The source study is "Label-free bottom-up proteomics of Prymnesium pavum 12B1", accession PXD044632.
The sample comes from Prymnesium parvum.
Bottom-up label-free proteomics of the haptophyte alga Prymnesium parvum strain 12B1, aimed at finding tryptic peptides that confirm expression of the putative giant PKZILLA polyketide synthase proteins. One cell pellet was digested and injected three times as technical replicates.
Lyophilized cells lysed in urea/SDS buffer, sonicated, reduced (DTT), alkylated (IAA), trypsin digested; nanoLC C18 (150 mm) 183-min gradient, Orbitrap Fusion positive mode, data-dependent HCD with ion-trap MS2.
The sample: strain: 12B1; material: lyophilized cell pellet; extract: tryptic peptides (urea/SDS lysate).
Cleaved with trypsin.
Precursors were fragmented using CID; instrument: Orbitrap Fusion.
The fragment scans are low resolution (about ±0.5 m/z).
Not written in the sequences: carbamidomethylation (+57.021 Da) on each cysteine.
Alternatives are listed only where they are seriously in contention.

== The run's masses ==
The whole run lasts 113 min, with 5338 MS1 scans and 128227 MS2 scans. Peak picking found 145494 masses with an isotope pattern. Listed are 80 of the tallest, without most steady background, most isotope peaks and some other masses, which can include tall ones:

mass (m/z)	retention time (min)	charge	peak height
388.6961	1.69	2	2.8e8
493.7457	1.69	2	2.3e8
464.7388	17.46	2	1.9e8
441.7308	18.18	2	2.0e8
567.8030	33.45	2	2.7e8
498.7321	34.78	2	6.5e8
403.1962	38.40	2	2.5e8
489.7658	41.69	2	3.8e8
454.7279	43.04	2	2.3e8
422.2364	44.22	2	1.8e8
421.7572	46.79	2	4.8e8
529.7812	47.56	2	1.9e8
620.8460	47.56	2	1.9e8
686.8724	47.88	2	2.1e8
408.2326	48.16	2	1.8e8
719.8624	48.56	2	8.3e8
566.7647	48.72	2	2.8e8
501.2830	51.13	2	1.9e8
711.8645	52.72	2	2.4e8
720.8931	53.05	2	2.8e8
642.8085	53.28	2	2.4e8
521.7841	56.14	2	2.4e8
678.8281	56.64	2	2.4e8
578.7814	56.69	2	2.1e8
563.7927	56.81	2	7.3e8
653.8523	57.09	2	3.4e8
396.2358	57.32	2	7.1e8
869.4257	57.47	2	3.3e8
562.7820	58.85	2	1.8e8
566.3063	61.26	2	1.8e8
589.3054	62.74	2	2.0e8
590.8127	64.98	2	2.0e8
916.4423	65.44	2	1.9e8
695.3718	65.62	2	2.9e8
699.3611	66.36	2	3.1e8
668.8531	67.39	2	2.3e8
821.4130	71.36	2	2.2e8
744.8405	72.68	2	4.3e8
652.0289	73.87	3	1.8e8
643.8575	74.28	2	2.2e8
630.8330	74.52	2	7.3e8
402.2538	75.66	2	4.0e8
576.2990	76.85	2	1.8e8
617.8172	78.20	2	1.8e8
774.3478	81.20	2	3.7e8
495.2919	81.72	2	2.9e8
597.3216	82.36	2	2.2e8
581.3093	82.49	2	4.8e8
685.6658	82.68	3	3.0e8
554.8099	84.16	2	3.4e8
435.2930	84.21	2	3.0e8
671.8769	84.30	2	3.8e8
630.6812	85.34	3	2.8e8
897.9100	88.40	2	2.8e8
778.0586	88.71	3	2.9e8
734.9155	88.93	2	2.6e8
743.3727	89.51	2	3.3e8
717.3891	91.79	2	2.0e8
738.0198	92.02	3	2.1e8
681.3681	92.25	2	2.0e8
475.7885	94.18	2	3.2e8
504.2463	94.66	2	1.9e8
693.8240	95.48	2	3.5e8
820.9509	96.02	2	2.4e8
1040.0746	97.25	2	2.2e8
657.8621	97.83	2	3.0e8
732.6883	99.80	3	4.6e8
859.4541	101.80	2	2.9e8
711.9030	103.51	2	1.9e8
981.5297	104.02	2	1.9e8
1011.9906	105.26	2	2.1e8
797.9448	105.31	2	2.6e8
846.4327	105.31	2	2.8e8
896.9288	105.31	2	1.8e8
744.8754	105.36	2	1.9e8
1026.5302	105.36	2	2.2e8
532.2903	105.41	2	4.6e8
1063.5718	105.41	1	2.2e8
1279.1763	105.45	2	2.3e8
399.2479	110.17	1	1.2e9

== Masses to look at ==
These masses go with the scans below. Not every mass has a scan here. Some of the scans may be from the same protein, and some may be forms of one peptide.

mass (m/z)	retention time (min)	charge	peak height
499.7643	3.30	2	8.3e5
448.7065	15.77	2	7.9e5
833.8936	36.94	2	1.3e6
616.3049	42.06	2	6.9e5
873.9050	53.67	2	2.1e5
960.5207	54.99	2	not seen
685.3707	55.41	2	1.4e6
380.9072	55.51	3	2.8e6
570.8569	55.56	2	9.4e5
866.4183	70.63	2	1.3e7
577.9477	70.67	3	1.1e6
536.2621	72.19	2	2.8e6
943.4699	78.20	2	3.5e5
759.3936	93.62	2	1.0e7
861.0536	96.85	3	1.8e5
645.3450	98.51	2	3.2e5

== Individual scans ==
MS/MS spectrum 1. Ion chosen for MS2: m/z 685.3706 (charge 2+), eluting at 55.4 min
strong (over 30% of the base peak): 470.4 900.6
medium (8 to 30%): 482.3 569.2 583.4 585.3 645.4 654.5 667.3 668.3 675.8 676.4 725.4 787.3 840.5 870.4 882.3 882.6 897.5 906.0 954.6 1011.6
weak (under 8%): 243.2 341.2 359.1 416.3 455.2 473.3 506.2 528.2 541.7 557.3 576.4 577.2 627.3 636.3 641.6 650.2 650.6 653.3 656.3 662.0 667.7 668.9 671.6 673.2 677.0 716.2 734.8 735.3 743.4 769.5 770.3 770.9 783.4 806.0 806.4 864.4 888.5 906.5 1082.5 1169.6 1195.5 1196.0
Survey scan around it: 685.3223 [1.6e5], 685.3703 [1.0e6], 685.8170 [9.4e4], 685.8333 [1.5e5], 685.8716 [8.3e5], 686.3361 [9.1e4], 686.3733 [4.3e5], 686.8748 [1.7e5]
Possible identities:
- VTSAGGGDAALPVVR	99%
From: RRM domain-containing protein (AB1Y20_020803, A0AB34JYN6)
Explained peaks: 470.4 y4 | 583.4 y5 +L | 654.5 y6 +A | 725.4 y7 +A | 840.5 y8 +D | 897.5 y9 +G | 954.6 y10 +G | 1011.6 y11 +G | 1169.6 y13 +SA | 585.3 y13++ | 359.1 b4 | 416.3 b5 +G | 473.3 b6 +G | 645.4 b8 +GD | 787.3 b10 +AA | 900.6 b11 +L | 1195.5 b14 +PVV | 341.2 b4-H2O | 455.2 b6-H2O | 627.3 b8-H2O | 769.5 b10-H2O | 676.4 precursor-H2O++

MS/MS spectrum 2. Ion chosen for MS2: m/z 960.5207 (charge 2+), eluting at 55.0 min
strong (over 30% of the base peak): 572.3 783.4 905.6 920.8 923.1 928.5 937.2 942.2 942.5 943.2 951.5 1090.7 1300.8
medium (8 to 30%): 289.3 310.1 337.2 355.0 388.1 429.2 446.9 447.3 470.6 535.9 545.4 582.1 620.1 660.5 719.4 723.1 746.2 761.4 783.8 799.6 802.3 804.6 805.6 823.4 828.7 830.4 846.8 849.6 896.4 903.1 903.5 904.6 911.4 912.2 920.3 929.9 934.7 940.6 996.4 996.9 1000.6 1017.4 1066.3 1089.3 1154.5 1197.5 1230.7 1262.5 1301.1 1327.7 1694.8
Possible identities:
- KPEPPAPVAIPVTSSGTGSK	90%
From: Uncharacterized protein (AB1Y20_003069, A0AB34JB55)
Explained peaks: 823.4 y9 | 920.8 y10 +P | 1300.8 y14 | 783.4 y17++ +PPA | 1694.8 y18 +E | 355.0 b3 +KPE | 620.1 b6 +PPA | 1000.6 b10 | 903.5 y10-NH3 | 337.2 b3-H2O | 799.6 b8-NH3 | 951.5 precursor-H2O++

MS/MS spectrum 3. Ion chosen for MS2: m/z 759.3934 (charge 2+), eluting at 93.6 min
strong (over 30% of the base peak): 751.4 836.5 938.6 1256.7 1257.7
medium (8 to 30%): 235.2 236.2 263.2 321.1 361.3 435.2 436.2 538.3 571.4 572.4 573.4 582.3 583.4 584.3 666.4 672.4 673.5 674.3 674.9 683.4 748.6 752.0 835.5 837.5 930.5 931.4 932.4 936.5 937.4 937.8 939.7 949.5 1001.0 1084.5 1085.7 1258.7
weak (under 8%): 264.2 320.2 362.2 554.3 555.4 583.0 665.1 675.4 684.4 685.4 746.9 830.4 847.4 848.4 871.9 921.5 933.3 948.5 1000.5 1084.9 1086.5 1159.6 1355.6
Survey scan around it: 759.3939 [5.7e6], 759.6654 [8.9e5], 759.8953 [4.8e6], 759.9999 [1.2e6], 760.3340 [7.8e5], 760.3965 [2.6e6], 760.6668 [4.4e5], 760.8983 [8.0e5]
Possible identities:
- YVGDFTYTPITIK	99%
From: Peptidase A1 domain-containing protein (AB1Y20_018108, A0AB34JQ00)
Explained peaks: 361.3 y3 +TIK | 571.4 y5 +PI | 672.4 y6 +T | 835.5 y7 +Y | 936.5 y8 +T | 263.2 b2 +YV | 320.2 b3 +G | 435.2 b4 +D | 582.3 b5 +F | 683.4 b6 +T | 235.2 a2 | 684.4 b6 M+1

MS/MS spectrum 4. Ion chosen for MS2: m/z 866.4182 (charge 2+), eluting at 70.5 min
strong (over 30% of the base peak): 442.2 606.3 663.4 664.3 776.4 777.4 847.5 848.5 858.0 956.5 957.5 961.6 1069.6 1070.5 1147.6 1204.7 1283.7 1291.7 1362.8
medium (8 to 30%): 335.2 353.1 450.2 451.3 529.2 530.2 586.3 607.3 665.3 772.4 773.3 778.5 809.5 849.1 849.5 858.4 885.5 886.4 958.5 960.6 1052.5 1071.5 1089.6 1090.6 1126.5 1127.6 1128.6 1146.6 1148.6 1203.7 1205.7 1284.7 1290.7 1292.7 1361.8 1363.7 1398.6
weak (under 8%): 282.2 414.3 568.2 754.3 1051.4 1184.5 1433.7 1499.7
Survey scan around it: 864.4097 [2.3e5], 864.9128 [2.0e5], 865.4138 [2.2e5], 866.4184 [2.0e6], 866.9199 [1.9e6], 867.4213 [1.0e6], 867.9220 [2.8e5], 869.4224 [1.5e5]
Possible identities:
- DPSAASGGELALGGVDTSK	99%
From: Peptidase A1 domain-containing protein (AB1Y20_018108, A0AB34JQ00)
Explained peaks: 335.2 y3 +TSK | 450.2 y4 +D | 606.3 y6 +GV | 663.4 y7 +G | 776.4 y8 +L | 847.5 y9 +A | 960.6 y10 +L | 1089.6 y11 +E | 1146.6 y12 +G | 1203.7 y13 +G | 1290.7 y14 +S | 1361.8 y15 +A | 442.2 b5 | 529.2 b6 +S | 586.3 b7 +G | 772.4 b9 +GE | 885.5 b10 +L | 956.5 b11 +A | 1069.6 b12 +L | 1126.5 b13 +G | 282.2 b3-H2O | 353.1 b4-H2O | 568.2 b7-H2O | 754.3 b9-H2O | 1051.4 b12-H2O | 414.3 a5

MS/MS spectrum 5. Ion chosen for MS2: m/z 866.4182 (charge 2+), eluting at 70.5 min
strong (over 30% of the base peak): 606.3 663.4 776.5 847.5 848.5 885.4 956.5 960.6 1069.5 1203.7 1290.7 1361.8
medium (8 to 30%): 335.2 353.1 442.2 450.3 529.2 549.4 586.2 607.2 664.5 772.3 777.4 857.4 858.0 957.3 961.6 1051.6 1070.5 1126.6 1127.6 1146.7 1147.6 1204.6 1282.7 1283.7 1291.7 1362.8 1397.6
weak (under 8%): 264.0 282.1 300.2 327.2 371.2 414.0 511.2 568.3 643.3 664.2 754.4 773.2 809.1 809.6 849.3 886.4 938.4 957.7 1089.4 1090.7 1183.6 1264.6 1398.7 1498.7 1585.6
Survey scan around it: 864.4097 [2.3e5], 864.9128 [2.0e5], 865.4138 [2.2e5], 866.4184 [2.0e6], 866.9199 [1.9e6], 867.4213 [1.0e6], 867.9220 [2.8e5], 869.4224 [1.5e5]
The same precursor as scan 4 and at about the same time. The peaks in common include scan 4's y7, y8, y9, y10, y12, y13, y14 and y15.
Possible identities:
- DPSAASGGELALGGVDTSK	99%
From: Peptidase A1 domain-containing protein (AB1Y20_018108, A0AB34JQ00)
Explained peaks: 335.2 y3 +TSK | 450.3 y4 +D | 549.4 y5 +V | 606.3 y6 +G | 663.4 y7 +G | 776.5 y8 +L | 847.5 y9 +A | 960.6 y10 +L | 1146.7 y12 +GE | 1203.7 y13 +G | 1290.7 y14 +S | 1361.8 y15 +A | 809.1 y18++ +PSA | 300.2 b3 +DPS | 371.2 b4 +A | 442.2 b5 +A | 529.2 b6 +S | 586.2 b7 +G | 643.3 b8 +G | 772.3 b9 +E | 885.4 b10 +L | 956.5 b11 +A | 1069.5 b12 +L | 1126.6 b13 +G | 1183.6 b14 +G | 1282.7 b15 +V | 1397.6 b16 +D | 1498.7 b17 +T | 1585.6 b18 +S | 282.1 b3-H2O | 353.1 b4-H2O | 511.2 b6-H2O | 568.3 b7-H2O | 754.4 b9-H2O | 938.4 b11-H2O | 1051.6 b12-H2O | 1264.6 b15-H2O | 607.2 y6 M+1 | 664.2 y7 M+1 | 773.2 b9 M+1 | 777.4 y8 M+1 | 848.5 y9 M+1 | 886.4 b10 M+1 | 961.6 y10 M+1 | 1070.5 b12 M+1 | 1127.6 b13 M+1 | 1147.6 y12 M+1 | 1204.6 y13 M+1 | 1283.7 b15 M+1 | 1291.7 y14 M+1 | 1362.8 y15 M+1 | 1398.7 b16 M+1

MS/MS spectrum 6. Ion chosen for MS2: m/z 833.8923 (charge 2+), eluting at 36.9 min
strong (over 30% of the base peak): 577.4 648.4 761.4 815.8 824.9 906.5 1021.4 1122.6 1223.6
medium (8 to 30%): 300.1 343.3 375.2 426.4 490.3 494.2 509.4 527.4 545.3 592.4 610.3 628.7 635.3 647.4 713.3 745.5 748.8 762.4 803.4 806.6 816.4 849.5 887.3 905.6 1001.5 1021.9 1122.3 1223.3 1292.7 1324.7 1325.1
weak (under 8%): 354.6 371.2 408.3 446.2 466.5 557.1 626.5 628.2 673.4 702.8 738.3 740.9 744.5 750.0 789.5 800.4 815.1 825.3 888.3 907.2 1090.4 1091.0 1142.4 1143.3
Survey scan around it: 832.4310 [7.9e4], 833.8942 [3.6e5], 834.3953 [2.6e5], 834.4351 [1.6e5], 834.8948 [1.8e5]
Possible identities:
- AVATTTTDGSNASDSLR	99%
From: RRM domain-containing protein (AB1Y20_020803, A0AB34JYN6)
Explained peaks: 375.2 y3 +SLR | 490.3 y4 +D | 577.4 y5 +S | 648.4 y6 +A | 849.5 y8 +SN | 906.5 y9 +G | 1021.4 y10 +D | 1122.6 y11 +T | 1223.6 y12 +T | 1324.7 y13 +T | 713.3 y14++ +T | 343.3 b4 | 545.3 b6 +TT | 761.4 b8 +TD | 905.6 b10 +GS | 1090.4 b12 +NA | 1292.7 b14 +SD | 745.5 y7-NH3 | 789.5 y16-H2O++ | 426.4 b5-H2O | 527.4 b6-H2O | 628.2 b7-H2O | 800.4 b9-H2O | 1001.5 b11-H2O | 824.9 precursor-H2O++

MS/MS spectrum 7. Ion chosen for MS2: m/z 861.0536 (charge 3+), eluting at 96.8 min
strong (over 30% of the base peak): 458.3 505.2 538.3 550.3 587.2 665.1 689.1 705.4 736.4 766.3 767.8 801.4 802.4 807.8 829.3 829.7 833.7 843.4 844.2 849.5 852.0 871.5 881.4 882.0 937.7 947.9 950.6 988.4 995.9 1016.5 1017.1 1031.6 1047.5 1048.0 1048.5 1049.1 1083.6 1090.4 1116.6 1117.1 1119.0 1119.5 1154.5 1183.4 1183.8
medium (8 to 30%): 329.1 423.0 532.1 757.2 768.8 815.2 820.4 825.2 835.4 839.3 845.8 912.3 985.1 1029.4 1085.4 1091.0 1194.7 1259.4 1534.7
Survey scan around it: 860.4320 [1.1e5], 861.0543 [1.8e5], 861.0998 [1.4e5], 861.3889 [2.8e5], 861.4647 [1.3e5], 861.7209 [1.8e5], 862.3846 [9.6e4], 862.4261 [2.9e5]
Possible identities:
- GEYTVDCSM[Oxidation]LSQM[Oxidation]PTISFNIAGK	99%
From: Peptidase A1 domain-containing protein (AB1Y20_018108, A0AB34JQ00)
Explained peaks: 736.4 y7 | 849.5 y8 +I | 950.6 y9 +T | 1047.5 y10 +P | 1194.7 y11 +M[Oxidation] | 705.4 y13++ +SQ | 835.4 y15++ +M[Oxidation]L | 1016.5 y18++ +DCS | 1116.6 y20++ +TV | 550.3 b5 | 665.1 b6 +D | 825.2 b7 +C | 912.3 b8 +S | 1259.4 b11 +M[Oxidation]LS | 1534.7 b13 +QM[Oxidation] | 767.8 b13++ | 532.1 b5-H2O | 1154.5 b20++ or b10-H2O

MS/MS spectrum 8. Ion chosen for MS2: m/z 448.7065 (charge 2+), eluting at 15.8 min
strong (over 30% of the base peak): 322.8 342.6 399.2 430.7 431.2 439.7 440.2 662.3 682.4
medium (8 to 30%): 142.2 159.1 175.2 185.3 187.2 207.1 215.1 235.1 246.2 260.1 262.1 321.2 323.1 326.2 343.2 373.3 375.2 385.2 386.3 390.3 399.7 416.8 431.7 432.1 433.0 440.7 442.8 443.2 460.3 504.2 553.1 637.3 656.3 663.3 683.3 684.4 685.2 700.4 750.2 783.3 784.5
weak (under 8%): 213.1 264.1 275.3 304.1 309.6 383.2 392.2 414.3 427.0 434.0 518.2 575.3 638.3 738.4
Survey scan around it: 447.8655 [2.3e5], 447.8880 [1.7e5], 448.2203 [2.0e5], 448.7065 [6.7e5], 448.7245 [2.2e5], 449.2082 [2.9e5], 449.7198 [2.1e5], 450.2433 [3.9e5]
Possible identities:
- FSSAEEAR	95%
From: RRM domain-containing protein (AB1Y20_020803, A0AB34JYN6)
Explained peaks: 175.2 y1 +R | 246.2 y2 +A | 575.3 y5 +AEE | 662.3 y6 +S | 235.1 b2 +FS | 304.1 b3-H2O | 207.1 a2 | 375.2 y3 or b4-H2O | 504.2 y4 or b5-H2O | 439.7 precursor-H2O++ | 663.3 y6 M+1

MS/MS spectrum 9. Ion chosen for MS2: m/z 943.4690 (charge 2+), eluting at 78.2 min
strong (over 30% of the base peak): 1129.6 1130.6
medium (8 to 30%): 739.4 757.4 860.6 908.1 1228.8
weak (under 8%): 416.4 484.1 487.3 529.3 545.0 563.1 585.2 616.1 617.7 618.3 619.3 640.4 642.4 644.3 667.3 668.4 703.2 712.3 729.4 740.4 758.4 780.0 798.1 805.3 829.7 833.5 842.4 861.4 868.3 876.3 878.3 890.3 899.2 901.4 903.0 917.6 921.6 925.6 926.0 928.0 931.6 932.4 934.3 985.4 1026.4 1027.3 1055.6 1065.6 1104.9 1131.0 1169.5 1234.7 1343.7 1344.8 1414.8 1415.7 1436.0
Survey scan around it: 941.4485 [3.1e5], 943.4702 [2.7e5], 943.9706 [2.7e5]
Possible identities:
- LDATAADVPTAGGGAMAQIR	99%
From: Coiled-coil domain-containing protein 22 homolog (AB1Y20_011282, A0AB34ILF8)
Explained peaks: 416.4 y3 +QIR | 487.3 y4 +A | 618.3 y5 +M | 860.6 y9 | 931.6 y10 +A | 1129.6 y12 +PT | 1228.8 y13 +V | 1343.7 y14 +D | 1414.8 y15 +A | 757.4 b8 | 842.4 y9-H2O | 640.4 b7-H2O | 739.4 b8-H2O | 1065.6 b12-H2O | 740.4 b8-H2O M+1 | 758.4 b8 M+1 | 861.4 y9 M+1 | 932.4 y10 M+1 | 1130.6 y12 M+1 | 1344.8 y14 M+1 | 1415.7 y15 M+1

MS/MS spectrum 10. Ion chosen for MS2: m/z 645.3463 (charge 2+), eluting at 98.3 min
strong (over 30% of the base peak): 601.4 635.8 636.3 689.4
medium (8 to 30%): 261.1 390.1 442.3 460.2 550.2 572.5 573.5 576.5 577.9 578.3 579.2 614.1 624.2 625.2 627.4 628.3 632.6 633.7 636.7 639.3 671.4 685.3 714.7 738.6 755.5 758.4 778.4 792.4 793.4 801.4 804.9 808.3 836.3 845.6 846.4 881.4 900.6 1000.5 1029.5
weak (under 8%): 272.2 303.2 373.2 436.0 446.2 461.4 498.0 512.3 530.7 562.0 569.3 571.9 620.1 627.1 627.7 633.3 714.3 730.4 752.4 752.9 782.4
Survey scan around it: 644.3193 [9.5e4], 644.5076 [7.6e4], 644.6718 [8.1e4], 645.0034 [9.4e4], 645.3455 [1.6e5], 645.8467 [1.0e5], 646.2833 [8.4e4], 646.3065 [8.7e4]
Possible identities:
- LFEVSLPMTPR	99%
From: UDENN domain-containing protein (AB1Y20_017353, A0AB34JNW6)
Explained peaks: 272.2 y2 +PR | 373.2 y3 +T | 601.4 y5 +PM | 714.7 y6 +L | 801.4 y7 +S | 900.6 y8 +V | 1029.5 y9 +E | 261.1 b2 +LF | 390.1 b3 +E | 576.5 b5 +VS | 689.4 b6 +L | 671.4 b6-H2O | 1000.5 b9-H2O | 636.3 precursor-H2O++

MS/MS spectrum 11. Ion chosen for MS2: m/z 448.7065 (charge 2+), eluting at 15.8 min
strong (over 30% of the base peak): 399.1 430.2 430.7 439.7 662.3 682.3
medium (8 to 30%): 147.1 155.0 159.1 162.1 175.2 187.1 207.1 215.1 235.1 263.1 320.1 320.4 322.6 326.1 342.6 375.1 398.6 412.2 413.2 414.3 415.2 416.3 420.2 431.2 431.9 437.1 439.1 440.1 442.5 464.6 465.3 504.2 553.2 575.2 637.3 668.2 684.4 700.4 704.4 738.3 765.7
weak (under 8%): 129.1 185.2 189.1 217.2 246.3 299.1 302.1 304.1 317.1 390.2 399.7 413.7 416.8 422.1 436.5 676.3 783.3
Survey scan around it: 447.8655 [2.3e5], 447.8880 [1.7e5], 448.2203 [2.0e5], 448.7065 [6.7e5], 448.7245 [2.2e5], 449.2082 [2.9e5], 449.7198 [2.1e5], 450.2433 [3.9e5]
Same precursor as scan 8 and at about the same time. Recurring here: scan 8's b2, y1, y2, y5 and y6.
Possible identities:
- FSSAEEAR	95%
From: RRM domain-containing protein (AB1Y20_020803, A0AB34JYN6)
Explained peaks: 175.2 y1 +R | 246.3 y2 +A | 575.2 y5 +AEE | 662.3 y6 +S | 235.1 b2 +FS | 217.2 b2-H2O | 304.1 b3-H2O | 207.1 a2 | 504.2 y4 or b5-H2O | 439.7 precursor-H2O++

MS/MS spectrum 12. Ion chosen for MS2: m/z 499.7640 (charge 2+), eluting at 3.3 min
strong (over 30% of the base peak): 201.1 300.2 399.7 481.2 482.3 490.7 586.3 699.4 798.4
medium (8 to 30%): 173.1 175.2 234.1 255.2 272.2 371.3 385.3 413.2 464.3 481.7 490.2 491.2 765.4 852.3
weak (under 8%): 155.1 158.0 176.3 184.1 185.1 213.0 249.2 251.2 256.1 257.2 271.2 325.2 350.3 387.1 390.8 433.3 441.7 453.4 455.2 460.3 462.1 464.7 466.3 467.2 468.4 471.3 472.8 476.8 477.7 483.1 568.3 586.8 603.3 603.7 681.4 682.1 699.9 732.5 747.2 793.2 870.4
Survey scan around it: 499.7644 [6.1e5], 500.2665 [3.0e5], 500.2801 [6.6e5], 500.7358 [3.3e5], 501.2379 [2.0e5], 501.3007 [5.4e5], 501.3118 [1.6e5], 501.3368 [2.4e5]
Possible identities:
- AEVISQHSK	99%
From: EF-hand domain-containing protein (AB1Y20_003439, A0AB34JBP1)
Explained peaks: 234.1 y2 +SK | 371.3 y3 +H | 586.3 y5 +SQ | 699.4 y6 +I | 798.4 y7 +V | 399.7 y7++ | 464.3 y8++ +E | 201.1 b2 +AE | 300.2 b3 +V | 413.2 b4 +I | 765.4 b7 +SQH | 852.3 b8 +S | 568.3 y5-H2O | 681.4 y6-H2O | 482.3 b5-H2O | 173.1 a2 | 272.2 a3 | 385.3 a4 | 490.7 precursor-H2O++

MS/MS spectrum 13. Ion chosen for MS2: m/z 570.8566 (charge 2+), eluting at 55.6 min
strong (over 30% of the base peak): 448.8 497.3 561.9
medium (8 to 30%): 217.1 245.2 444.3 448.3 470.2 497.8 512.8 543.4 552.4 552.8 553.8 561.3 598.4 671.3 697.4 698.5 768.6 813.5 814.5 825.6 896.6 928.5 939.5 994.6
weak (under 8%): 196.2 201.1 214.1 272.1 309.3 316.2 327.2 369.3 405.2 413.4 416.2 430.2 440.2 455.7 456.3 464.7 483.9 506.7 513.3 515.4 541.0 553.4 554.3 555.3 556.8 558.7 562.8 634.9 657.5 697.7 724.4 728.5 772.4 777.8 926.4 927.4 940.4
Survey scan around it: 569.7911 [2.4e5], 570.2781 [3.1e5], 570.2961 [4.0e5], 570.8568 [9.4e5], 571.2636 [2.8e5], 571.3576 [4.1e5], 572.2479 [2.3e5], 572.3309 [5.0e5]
Possible identities:
- FPAGAVKPLIK	99%
From: Peptidase A1 domain-containing protein (AB1Y20_018108, A0AB34JQ00)
Explained peaks: 470.2 y4 | 598.4 y5 +K | 768.6 y7 +AV | 825.6 y8 +G | 413.4 y8++ | 896.6 y9 +A | 448.8 y9++ | 497.3 y10++ +P | 245.2 b2 +FP | 316.2 b3 +A | 444.3 b5 +GA | 543.4 b6 +V | 671.3 b7 +K | 994.6 b10 +PLI | 217.1 a2 | 561.9 precursor-H2O++

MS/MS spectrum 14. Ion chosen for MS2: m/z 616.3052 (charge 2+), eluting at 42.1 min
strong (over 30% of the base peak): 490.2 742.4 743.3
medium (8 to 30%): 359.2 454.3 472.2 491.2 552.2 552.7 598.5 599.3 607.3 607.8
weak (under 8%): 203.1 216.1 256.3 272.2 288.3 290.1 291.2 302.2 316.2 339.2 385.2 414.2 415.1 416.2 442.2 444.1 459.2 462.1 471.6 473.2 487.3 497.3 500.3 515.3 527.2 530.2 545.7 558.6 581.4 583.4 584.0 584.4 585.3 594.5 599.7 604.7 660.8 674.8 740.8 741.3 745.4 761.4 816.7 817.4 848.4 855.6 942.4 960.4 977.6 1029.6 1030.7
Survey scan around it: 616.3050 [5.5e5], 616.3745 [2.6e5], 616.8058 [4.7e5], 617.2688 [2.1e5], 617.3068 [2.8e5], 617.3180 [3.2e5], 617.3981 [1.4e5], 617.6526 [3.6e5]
Possible identities:
- MASSLPSAAGSPR	99%
From: Uncharacterized protein (AB1Y20_006466, A0AB34J0E2)
Explained peaks: 359.2 y3 +SPR | 416.2 y4 +G | 487.3 y5 +A | 742.4 y8 +PSA | 855.6 y9 +L | 1029.6 y11 +SS | 515.3 y11++ | 203.1 b2 +MA | 290.1 b3 +S | 490.2 b5 +SL | 745.4 b8 +PSA | 960.4 b11 +AGS | 472.2 b5-H2O | 462.1 a5 | 607.3 precursor-H2O++ | 473.2 b5-H2O M+1 | 491.2 b5 M+1 | 743.3 y8 M+1

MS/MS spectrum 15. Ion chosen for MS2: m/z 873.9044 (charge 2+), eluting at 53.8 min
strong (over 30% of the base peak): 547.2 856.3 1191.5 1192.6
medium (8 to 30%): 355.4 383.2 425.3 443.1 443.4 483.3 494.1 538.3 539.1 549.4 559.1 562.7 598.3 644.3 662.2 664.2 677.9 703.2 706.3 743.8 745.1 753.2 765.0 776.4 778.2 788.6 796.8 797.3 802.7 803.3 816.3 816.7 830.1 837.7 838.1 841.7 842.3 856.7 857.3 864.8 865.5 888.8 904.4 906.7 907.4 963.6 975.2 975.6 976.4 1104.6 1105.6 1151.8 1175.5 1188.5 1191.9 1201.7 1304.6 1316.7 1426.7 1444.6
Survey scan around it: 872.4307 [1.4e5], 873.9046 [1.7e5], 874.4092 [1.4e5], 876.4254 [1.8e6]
Possible identities:
- EIVTISEDDDAQQQR	99%
From: UDENN domain-containing protein (AB1Y20_017353, A0AB34JNW6)
Explained peaks: 559.1 y4 | 975.6 y8 | 1191.5 y10 +SE | 1304.6 y11 +I | 443.1 b4 | 1188.5 b11 | 1316.7 b12 +Q | 1444.6 b13 +Q | 842.3 y7-H2O | 425.3 b4-H2O | 538.3 b5-H2O | 1426.7 b13-H2O | 864.8 precursor-H2O++

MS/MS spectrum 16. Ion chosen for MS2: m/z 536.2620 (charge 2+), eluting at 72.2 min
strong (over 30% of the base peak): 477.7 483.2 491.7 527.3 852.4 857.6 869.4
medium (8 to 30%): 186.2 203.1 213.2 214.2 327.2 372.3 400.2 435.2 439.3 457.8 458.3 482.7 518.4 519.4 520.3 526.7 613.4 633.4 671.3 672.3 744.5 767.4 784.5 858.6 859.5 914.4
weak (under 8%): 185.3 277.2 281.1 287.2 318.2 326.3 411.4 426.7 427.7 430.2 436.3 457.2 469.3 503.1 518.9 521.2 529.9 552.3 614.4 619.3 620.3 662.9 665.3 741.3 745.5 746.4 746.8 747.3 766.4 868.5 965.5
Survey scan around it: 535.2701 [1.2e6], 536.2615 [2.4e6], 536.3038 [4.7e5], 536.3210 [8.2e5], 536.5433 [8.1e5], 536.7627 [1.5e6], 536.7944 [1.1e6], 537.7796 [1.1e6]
Possible identities:
- QNGHDLGFLA	40%
From: EF-hand domain-containing protein (AB1Y20_003439, A0AB34JBP1), if the peptide is right
Explained peaks: 203.1 y2 +LA | 520.3 y5 +LGF | 552.3 b5 | 665.3 b6 +L | 869.4 b8 +GF | 435.2 b8++ | 491.7 b9++ +L | 185.3 y2-H2O | 852.4 b8-NH3 | 965.5 b9-NH3 | 527.3 precursor-H2O++ | 521.2 y5 M+1

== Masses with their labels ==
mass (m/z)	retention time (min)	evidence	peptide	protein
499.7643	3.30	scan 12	AEVISQHSK	EF-hand domain-containing protein (A0AB34JBP1)
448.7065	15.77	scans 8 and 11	FSSAEEAR	RRM domain-containing protein (A0AB34JYN6)
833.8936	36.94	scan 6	AVATTTTDGSNASDSLR	RRM domain-containing protein (A0AB34JYN6)
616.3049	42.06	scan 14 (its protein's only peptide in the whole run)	MASSLPSAAGSPR	Uncharacterized protein (A0AB34J0E2) (rests on one peptide)
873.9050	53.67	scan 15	EIVTISEDDDAQQQR	UDENN domain-containing protein (A0AB34JNW6)
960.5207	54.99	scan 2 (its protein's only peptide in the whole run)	KPEPPAPVAIPVTSSGTGSK	Uncharacterized protein (A0AB34JB55) (rests on one peptide)
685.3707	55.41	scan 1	VTSAGGGDAALPVVR	RRM domain-containing protein (A0AB34JYN6)
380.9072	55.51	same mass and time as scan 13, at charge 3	FPAGAVKPLIK	Peptidase A1 domain-containing protein (A0AB34JQ00)
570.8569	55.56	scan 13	FPAGAVKPLIK	Peptidase A1 domain-containing protein (A0AB34JQ00)
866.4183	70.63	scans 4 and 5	DPSAASGGELALGGVDTSK	Peptidase A1 domain-containing protein (A0AB34JQ00)
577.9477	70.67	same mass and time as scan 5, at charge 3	DPSAASGGELALGGVDTSK	Peptidase A1 domain-containing protein (A0AB34JQ00)
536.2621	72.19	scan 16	QNGHDLGFLA (only a guess)	EF-hand domain-containing protein (A0AB34JBP1), if the peptide is right
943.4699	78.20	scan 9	LDATAADVPTAGGGAMAQIR	Coiled-coil domain-containing protein 22 homolog (A0AB34ILF8)
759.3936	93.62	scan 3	YVGDFTYTPITIK	Peptidase A1 domain-containing protein (A0AB34JQ00)
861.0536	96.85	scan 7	GEYTVDCSM[Oxidation]LSQM[Oxidation]PTISFNIAGK	Peptidase A1 domain-containing protein (A0AB34JQ00)
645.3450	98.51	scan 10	LFEVSLPMTPR	UDENN domain-containing protein (A0AB34JNW6)

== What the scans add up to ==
- Scans 1, 6, 8 and 11: 3 peptides of RRM domain-containing protein (AB1Y20_020803, A0AB34JYN6). These scans cover residues 126-140, 383-399 and 439-446 of its 467 residues.
- Scans 3, 4, 5, 7 and 13: 4 peptides of Peptidase A1 domain-containing protein (AB1Y20_018108, A0AB34JQ00). These scans cover residues 516-547 and 593-626 of its 687 residues.
- Scans 10 and 15: 2 peptides of UDENN domain-containing protein (AB1Y20_017353, A0AB34JNW6). These scans cover residues 533-547 and 606-616 of its 703 residues.